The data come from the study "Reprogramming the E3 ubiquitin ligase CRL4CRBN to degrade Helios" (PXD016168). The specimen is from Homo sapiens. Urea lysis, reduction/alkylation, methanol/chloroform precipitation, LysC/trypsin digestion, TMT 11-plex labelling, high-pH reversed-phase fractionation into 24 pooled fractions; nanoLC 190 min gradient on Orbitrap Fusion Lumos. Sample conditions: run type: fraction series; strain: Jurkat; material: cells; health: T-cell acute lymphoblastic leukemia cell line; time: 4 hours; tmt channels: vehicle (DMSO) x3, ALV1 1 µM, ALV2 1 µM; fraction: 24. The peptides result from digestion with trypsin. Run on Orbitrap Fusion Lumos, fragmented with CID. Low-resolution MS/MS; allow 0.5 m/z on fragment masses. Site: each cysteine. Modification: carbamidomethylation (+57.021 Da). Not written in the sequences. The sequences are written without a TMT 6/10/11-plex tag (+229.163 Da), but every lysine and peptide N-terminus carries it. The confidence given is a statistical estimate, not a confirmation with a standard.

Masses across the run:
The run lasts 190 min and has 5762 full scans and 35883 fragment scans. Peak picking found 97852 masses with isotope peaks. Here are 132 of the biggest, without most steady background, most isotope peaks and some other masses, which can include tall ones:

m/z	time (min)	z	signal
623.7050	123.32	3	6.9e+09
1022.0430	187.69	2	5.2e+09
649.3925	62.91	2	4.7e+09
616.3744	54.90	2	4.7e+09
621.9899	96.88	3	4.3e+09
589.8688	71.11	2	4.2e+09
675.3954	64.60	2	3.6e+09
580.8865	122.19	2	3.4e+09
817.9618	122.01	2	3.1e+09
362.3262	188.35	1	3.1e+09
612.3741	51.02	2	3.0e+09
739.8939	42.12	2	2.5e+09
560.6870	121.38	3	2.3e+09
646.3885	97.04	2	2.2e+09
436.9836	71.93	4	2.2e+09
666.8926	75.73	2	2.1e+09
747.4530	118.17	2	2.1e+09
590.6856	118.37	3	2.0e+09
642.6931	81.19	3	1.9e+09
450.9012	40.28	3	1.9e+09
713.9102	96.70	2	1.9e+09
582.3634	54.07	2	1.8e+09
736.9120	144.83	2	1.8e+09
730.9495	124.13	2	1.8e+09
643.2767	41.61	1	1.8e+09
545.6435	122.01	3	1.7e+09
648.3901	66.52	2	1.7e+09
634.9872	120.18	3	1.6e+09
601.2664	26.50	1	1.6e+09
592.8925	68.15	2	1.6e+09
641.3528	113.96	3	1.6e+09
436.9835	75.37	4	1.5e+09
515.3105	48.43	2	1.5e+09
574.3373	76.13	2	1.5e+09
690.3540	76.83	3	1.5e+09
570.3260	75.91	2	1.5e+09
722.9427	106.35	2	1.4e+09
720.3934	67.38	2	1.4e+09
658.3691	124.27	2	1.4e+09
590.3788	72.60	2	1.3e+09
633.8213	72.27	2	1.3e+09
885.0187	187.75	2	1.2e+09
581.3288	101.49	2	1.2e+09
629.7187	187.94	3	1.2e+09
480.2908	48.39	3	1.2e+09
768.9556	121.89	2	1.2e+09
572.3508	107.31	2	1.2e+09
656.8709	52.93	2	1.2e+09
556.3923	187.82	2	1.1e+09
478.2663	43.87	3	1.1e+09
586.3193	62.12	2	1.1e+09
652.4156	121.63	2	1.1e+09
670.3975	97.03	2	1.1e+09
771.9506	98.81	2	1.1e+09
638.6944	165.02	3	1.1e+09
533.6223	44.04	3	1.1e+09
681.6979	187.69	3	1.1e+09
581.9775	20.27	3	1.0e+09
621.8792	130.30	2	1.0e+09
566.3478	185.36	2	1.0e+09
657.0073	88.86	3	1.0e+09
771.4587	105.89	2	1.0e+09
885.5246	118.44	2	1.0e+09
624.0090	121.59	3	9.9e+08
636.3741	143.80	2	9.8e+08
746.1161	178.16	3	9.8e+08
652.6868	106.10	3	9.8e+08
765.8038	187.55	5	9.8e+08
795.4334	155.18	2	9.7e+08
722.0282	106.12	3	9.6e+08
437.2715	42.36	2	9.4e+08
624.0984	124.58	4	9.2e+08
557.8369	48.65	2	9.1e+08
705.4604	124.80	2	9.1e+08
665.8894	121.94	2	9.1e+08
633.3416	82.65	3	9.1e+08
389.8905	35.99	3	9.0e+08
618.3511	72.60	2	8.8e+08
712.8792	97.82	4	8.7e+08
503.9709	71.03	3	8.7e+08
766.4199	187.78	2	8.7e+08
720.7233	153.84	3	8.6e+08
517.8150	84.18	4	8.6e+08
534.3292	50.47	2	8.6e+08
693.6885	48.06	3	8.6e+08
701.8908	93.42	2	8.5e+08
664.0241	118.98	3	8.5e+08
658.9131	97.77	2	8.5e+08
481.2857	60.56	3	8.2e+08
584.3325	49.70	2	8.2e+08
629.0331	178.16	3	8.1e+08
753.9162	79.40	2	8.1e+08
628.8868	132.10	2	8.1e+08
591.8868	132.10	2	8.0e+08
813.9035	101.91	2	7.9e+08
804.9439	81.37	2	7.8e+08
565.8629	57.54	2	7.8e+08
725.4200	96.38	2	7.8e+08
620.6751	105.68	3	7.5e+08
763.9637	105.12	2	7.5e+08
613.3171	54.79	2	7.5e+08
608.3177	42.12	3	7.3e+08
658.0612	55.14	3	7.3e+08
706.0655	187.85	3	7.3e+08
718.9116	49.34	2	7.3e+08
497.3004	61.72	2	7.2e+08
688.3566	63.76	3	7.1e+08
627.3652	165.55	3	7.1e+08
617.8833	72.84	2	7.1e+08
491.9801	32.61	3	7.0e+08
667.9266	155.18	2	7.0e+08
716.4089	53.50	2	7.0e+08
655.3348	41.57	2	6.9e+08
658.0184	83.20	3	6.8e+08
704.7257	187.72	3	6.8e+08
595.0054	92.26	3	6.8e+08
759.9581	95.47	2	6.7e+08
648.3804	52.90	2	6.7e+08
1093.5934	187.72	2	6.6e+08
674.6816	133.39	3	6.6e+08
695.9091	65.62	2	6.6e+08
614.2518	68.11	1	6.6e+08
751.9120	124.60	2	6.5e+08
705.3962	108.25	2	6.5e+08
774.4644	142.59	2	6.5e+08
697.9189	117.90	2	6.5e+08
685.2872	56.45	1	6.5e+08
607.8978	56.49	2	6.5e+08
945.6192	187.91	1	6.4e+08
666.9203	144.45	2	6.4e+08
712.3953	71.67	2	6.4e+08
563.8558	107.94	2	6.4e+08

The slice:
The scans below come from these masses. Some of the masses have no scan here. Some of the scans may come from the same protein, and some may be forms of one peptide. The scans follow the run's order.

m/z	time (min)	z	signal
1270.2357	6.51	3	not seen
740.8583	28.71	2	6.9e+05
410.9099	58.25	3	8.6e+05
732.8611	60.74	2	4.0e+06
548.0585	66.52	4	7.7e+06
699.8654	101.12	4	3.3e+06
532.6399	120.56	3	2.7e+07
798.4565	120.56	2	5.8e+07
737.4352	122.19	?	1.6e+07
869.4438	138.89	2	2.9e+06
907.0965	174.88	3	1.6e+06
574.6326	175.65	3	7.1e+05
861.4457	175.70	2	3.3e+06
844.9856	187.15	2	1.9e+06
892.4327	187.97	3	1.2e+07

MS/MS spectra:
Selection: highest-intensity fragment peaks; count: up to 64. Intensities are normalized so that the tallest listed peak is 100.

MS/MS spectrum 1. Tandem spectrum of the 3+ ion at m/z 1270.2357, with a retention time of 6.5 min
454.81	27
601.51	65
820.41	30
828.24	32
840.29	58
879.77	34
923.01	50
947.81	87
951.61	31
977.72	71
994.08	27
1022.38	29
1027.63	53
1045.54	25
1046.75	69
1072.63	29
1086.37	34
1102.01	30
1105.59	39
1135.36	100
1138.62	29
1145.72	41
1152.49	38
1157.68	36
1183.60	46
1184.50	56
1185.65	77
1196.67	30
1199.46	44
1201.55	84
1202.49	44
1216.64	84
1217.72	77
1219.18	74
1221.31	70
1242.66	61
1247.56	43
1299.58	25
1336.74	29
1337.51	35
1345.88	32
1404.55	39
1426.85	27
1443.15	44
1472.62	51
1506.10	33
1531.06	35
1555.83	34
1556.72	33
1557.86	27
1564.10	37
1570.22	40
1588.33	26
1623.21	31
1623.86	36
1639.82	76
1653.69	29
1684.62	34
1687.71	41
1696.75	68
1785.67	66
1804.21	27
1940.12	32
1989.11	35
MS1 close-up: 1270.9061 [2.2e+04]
Best candidate: LGLGIDEDDPTADDTSAAVTEEM(diox)PPLEGDDDTSR [unlikely]
Protein: Heat shock protein HSP 90-alpha (HSP90AA1, P07900), if the peptide is right
Marked peaks: y11 = 1201.55 | y11^2 = 601.51 | y17^2 = 947.81 | y28^2 = 1506.10 | y29^2 = 1564.10 | b9 = 1157.68 | b12 = 1426.85 | b18^2 = 994.08 | y11 13C = 1202.49

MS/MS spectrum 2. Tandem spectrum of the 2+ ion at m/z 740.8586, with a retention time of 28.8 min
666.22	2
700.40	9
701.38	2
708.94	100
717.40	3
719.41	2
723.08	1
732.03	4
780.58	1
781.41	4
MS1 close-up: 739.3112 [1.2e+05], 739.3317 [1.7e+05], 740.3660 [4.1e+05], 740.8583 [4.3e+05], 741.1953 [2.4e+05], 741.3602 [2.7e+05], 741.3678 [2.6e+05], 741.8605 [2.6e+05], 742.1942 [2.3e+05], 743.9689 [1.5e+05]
Best candidate: unidentified

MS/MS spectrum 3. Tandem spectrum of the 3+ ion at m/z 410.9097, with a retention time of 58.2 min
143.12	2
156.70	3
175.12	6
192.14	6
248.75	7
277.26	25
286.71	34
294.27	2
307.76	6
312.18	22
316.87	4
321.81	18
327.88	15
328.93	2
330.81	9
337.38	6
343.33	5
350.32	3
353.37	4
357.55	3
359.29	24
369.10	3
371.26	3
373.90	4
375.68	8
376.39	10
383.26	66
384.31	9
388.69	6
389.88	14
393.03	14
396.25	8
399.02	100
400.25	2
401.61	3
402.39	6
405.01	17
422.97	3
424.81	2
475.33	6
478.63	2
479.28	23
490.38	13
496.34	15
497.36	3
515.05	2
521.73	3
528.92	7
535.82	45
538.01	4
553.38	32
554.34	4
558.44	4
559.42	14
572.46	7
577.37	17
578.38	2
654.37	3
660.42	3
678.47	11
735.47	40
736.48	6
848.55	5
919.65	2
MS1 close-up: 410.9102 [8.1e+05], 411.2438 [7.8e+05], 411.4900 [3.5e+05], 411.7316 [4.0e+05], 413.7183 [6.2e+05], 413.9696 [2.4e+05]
Best candidate: LFSTGLAHR [confident]
Protein: ATP-dependent RNA helicase DDX51 (DDX51, Q8N8A6)
Marked peaks: y1 = 175.12 | y2 = 312.18 | y3 = 383.26 | y3^2 = 192.14 | y4 = 496.34 | y4^2 = 248.75 | y5 = 553.38 | y5^2 = 277.26 | y6 = 654.37 | y6^2 = 327.88 | y7^2 = 371.26 | b1 = 343.33 | b2 = 490.38 | b3 = 577.37 | b4 = 678.47 | b5 = 735.47 | b6 = 848.55 | b6^2 = 424.81 | b7 = 919.65 | b8^2 = 528.92 | y4-NH3 = 479.28 | b3-H2O = 559.42 | b4-H2O = 660.42 | b4-H2O^2 = 330.81 | b5-H2O^2 = 359.29 | p-H2O^3 = 405.01 | y3 13C = 384.31 | y4 13C = 497.36 | y5 13C = 554.34 | b3 13C = 578.38 | b5 13C = 736.48

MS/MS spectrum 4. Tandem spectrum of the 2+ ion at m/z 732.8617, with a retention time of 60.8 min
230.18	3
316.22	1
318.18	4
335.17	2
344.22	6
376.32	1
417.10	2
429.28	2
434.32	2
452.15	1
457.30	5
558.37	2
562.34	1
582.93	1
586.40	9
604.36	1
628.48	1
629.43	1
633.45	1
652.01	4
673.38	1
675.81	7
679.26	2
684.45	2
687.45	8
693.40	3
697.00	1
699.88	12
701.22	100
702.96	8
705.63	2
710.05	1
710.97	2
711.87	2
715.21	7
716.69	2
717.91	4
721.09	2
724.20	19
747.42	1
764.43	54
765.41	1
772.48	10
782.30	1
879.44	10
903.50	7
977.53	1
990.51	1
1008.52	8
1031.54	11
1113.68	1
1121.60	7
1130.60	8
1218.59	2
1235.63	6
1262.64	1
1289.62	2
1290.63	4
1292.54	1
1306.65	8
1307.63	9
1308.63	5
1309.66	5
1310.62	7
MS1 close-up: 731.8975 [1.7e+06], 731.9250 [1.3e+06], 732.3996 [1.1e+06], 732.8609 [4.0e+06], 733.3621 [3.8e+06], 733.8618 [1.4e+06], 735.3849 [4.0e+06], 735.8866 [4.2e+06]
Best candidate: NLQ(deam)DAMQVCR [confident]
Protein: T-complex protein 1 subunit gamma (CCT3, P49368)
Marked peaks: y2 = 335.17 | y4 = 562.34 | y5 = 693.40 | y6 = 764.43 | y7 = 879.44 | y8 = 1008.52 | y9 = 1121.60 | b1 = 344.22 | b2 = 457.30 | b3 = 586.40 | b4 = 701.22 | b5 = 772.48 | b6 = 903.50 | b7 = 1031.54 | b8 = 1130.60 | b9 = 1290.63 | y2-NH3 = 318.18 | a2 = 429.28 | p-H2O^2 = 724.20 | y6 13C = 765.41

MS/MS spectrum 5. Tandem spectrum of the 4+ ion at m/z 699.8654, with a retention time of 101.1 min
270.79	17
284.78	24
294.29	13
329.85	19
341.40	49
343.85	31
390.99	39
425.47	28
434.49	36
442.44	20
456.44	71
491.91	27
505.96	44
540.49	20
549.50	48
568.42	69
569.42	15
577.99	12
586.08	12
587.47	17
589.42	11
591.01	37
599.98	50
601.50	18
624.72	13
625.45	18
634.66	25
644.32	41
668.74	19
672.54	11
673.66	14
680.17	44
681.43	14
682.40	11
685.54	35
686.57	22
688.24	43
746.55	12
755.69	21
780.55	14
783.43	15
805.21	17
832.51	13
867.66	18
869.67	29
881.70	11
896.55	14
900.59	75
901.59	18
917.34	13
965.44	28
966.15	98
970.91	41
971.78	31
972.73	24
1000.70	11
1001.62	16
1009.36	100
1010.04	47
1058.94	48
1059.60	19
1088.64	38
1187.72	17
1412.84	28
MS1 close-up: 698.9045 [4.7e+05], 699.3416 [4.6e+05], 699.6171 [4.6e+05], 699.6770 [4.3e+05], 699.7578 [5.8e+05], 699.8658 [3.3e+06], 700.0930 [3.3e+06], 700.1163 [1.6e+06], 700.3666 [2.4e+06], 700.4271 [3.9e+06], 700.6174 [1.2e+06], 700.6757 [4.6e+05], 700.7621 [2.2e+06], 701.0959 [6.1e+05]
Best candidate: NSHLVSPAVSNSHQNVLSNYFPR [confident]
Protein: DNA-dependent metalloprotease SPRTN (SPRTN, Q9H040)
Marked peaks: y6 = 783.43 | y7 = 896.55 | y11^2 = 688.24 | y15^2 = 881.70 | y16^2 = 917.34 | y17^2 = 965.44 | y17^3 = 644.32 | y18^2 = 1009.36 | y19^2 = 1058.94 | b3 = 568.42 | b3^2 = 284.78 | b4 = 681.43 | b4^2 = 341.40 | b5^2 = 390.99 | b6 = 867.66 | b6^2 = 434.49 | b11^2 = 668.74 | b15^3 = 601.50 | b16^3 = 634.66 | b5 or b13^2 = 780.55 | b3 13C = 569.42

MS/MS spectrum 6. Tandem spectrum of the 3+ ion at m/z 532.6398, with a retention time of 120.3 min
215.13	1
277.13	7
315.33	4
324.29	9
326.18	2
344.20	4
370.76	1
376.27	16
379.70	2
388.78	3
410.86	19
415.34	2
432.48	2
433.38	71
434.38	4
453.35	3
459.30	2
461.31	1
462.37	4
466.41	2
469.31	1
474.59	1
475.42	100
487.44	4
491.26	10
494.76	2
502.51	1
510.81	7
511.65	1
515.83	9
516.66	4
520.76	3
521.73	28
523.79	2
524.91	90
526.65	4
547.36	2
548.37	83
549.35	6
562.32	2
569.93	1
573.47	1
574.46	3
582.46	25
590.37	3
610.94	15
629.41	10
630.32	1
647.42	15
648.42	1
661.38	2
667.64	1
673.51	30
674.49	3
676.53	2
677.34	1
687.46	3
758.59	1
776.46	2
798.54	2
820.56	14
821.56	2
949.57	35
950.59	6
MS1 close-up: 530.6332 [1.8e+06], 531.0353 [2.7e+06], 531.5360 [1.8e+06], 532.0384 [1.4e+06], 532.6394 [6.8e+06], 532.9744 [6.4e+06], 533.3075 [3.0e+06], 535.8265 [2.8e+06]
Best candidate: GSISVFEVDGK [confident]
Protein: Histone acetyltransferase KAT7 (KAT7, O95251)
Marked peaks: y1 = 376.27 | y2 = 433.38 | y3 = 548.37 | y4 = 647.42 | y4^2 = 324.29 | y5 = 776.46 | y5^2 = 388.78 | y6^2 = 462.37 | b3 = 487.44 | b4 = 574.46 | b5 = 673.51 | b6 = 820.56 | b6^2 = 410.86 | b7 = 949.57 | b7^2 = 475.42 | b8^2 = 524.91 | b9^2 = 582.46 | b10^2 = 610.94 | y4-H2O = 629.41 | y6-H2O^2 = 453.35 | b8-H2O^2 = 515.83 | a3 = 459.30 | y2 13C = 434.38 | y3 13C = 549.35 | y4-H2O 13C = 630.32 | y4 13C = 648.42 | b5 13C = 674.49 | b6 13C = 821.56 | b7 13C = 950.59

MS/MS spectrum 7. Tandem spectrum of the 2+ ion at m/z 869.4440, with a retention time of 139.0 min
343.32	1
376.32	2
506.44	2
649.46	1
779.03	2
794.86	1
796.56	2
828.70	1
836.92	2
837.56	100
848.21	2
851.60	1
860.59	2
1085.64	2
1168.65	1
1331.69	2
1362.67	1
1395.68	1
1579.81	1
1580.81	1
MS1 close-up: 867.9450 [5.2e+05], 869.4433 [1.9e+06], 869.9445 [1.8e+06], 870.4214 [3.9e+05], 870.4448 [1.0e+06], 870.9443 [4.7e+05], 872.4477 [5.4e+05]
Best candidate: LYM(ox)CEFCLK [probable]
Protein: Histone acetyltransferase KAT7 (KAT7, O95251)
Marked peaks: y1 = 376.32 | y3 = 649.46 | b1 = 343.32 | b8 = 1362.67

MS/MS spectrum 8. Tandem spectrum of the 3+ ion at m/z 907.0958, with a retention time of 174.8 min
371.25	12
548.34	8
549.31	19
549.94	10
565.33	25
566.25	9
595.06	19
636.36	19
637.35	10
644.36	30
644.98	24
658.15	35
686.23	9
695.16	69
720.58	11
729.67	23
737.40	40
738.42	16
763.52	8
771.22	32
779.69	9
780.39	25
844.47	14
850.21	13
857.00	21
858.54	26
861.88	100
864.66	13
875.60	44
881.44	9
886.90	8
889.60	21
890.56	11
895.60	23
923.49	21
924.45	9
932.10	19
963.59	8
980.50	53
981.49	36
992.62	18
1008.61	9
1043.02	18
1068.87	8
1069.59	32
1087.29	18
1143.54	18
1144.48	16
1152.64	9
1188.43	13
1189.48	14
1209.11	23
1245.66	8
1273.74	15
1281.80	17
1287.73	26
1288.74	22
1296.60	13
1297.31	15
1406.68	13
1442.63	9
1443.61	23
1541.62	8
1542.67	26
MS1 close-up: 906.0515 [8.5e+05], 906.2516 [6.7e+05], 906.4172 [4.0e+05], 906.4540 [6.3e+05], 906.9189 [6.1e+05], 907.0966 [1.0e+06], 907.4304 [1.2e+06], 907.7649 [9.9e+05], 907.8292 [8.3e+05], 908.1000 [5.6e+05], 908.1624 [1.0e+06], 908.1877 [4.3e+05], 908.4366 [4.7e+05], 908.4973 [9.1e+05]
Best candidate: LVTS(fo)PCCIVTSTYGWTANM(ox)ER [possible]; LVT(fo)SPCCIVTSTYGWTANM(ox)ER [unlikely]
Too few site-determining ions to place the modification firmly.
Protein: Heat shock protein HSP 90-alpha (HSP90AA1, P07900)
Marked peaks, assuming the first: y4 = 565.33 | y5 = 636.36 | y6 = 737.40 | y7 = 923.49 | y8 = 980.50 | y9 = 1143.54 | y20^2 = 1189.48 | b8^2 = 595.06 | b9 = 1287.73 | b10^2 = 695.16 | y4-NH3 = 548.34 | y8-NH3 = 963.59 | b11-H2O^2 = 729.67 | b17-H2O^2 = 1068.87 | y4 13C = 566.25 | y5 13C = 637.35 | y7 13C = 924.45 | y8 13C = 981.49 | y9 13C = 1144.48 | b9 13C = 1288.74

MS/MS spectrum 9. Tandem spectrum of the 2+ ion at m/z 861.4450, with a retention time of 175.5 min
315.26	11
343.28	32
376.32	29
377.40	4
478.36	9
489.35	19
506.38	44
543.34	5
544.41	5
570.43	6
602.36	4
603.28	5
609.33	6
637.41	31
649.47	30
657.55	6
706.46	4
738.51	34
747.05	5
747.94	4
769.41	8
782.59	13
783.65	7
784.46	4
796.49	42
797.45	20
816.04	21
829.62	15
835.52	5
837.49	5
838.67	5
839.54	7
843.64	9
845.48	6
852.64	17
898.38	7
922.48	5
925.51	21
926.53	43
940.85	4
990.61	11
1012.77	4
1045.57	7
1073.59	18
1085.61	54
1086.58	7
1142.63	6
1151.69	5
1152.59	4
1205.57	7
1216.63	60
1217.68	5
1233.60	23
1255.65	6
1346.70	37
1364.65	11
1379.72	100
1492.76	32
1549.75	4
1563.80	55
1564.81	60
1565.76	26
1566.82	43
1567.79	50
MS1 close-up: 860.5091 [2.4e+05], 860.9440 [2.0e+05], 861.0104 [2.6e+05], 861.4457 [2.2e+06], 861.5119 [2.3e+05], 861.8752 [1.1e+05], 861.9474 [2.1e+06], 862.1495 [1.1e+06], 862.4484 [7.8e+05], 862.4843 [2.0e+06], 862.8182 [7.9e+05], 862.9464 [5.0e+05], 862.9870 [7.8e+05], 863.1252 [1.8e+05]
Against scan 7, this peptide measures about 16.00 Da lighter. The peaks in common include that scan's b1, y1 and y3. Moved by the same mass: that scan's b8 to 1346.70.
Best candidate: LYMCEFCLK [confident]
Protein: Histone acetyltransferase KAT7 (KAT7, O95251)
Marked peaks: y1 = 376.32 | y2 = 489.35 | y3 = 649.47 | y4 = 796.49 | y5 = 925.51 | y6 = 1085.61 | y6^2 = 543.34 | y7 = 1216.63 | y8 = 1379.72 | b1 = 343.28 | b2 = 506.38 | b3 = 637.41 | b5 = 926.53 | b6 = 1073.59 | b7 = 1233.60 | b8 = 1346.70 | a1 = 315.26 | a2 = 478.36 | a4 = 769.41 | a6 = 1045.57 | a7 = 1205.57 | p-H2O^2 = 852.64 | y1 13C = 377.40 | y6 13C = 1086.58 | y7 13C = 1217.68

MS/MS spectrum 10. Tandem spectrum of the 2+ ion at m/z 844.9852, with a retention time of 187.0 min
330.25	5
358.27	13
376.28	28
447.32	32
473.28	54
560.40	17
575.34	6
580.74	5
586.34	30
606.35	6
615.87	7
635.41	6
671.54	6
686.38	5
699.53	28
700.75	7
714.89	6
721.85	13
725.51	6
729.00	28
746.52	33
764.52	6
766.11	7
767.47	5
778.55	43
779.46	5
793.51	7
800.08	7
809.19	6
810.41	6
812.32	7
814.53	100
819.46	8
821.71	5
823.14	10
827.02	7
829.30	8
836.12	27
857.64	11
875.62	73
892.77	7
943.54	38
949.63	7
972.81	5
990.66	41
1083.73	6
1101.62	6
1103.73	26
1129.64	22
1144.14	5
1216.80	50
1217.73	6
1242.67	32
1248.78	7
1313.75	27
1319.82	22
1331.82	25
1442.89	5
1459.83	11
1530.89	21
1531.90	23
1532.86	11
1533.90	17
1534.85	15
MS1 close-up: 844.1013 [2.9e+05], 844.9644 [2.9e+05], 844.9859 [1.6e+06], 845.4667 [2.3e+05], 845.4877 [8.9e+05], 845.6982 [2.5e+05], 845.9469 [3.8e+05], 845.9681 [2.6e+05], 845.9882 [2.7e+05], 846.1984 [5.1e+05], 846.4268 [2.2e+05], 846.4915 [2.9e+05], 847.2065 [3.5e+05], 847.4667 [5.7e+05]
Best candidate: QDLIDEWIAK [confident]
Protein: Histone acetyltransferase KAT7 (KAT7, O95251)
Marked peaks: y1 = 376.28 | y2 = 447.32 | y3 = 560.40 | y4 = 746.52 | y5 = 875.62 | y6 = 990.66 | y7 = 1103.73 | y8 = 1216.80 | y9 = 1331.82 | b1 = 358.27 | b2 = 473.28 | b3 = 586.34 | b4 = 699.53 | b5 = 814.53 | b6 = 943.54 | b7 = 1129.64 | b8 = 1242.67 | b9 = 1313.75 | y5-H2O = 857.64 | a1 = 330.25 | a4 = 671.54 | a7 = 1101.62 | p-H2O^2 = 836.12 | y8 13C = 1217.73

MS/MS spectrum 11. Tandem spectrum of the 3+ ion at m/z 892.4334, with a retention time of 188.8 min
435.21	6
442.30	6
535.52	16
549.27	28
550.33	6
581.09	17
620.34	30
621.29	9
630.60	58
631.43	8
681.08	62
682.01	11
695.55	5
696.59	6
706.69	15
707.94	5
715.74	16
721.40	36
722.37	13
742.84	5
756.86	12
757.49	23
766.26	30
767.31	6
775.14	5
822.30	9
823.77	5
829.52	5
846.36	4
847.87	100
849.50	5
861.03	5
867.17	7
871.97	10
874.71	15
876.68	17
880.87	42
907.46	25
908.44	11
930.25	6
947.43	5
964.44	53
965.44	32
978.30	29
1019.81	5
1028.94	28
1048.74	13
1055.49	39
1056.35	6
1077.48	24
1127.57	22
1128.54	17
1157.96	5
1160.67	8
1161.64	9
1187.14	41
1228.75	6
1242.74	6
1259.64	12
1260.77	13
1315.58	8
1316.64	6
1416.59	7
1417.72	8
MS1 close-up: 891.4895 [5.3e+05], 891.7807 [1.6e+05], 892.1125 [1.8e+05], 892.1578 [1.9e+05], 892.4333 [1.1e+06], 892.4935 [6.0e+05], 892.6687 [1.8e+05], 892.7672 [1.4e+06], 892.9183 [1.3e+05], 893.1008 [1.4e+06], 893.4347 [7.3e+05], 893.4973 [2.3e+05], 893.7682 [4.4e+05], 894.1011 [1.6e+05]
Best candidate: LVTSPCCIVTSTYGWTANMER [confident]
Protein: Heat shock protein HSP 90-alpha (HSP90AA1, P07900)
Marked peaks: y3 = 435.21 | y4 = 549.27 | y5 = 620.34 | y6 = 721.40 | y7 = 907.46 | y8 = 964.44 | y9 = 1127.57 | y11 = 1315.58 | y12 = 1416.59 | b2 = 442.30 | b8 = 1160.67 | b8^2 = 581.09 | b9 = 1259.64 | b10^2 = 681.08 | b12^2 = 775.14 | b15^2 = 978.30 | b16^2 = 1028.94 | y8-NH3 = 947.43 | b12-H2O^2 = 766.26 | b4 or b9^2 = 630.60 | y4 13C = 550.33 | y5 13C = 621.29 | y6 13C = 722.37 | y7 13C = 908.44 | y8 13C = 965.44 | y9 13C = 1128.54 | y11 13C = 1316.64

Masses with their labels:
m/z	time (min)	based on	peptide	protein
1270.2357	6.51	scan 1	LGLGIDEDDPTADDTSAAVTEEM(diox)PPLEGDDDTSR (only a guess)	HSP90AA1, if the peptide is right
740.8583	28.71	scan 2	unassigned	-
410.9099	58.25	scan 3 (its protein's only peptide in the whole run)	LFSTGLAHR	DDX51 (rests on one peptide)
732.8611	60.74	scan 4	NLQ(deam)DAMQVCR	CCT3
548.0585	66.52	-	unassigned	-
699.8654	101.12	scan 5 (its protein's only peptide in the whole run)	NSHLVSPAVSNSHQNVLSNYFPR	SPRTN (rests on one peptide)
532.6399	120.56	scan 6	GSISVFEVDGK	KAT7
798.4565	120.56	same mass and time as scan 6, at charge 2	GSISVFEVDGK	KAT7
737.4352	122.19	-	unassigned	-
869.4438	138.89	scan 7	LYM(ox)CEFCLK	KAT7
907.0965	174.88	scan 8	LVTS(fo)PCCIVTSTYGWTANM(ox)ER (site uncertain)	HSP90AA1
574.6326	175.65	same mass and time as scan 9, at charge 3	LYMCEFCLK	KAT7
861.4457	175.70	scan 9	LYMCEFCLK	KAT7
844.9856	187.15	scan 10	QDLIDEWIAK	KAT7
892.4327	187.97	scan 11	LVTSPCCIVTSTYGWTANMER	HSP90AA1

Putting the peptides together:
- Scans 6, 7, 9 and 10: 3 peptides of Histone acetyltransferase KAT7 (KAT7, O95251). These scans cover residues 365-373, 402-412 and 578-587 of its 611 residues.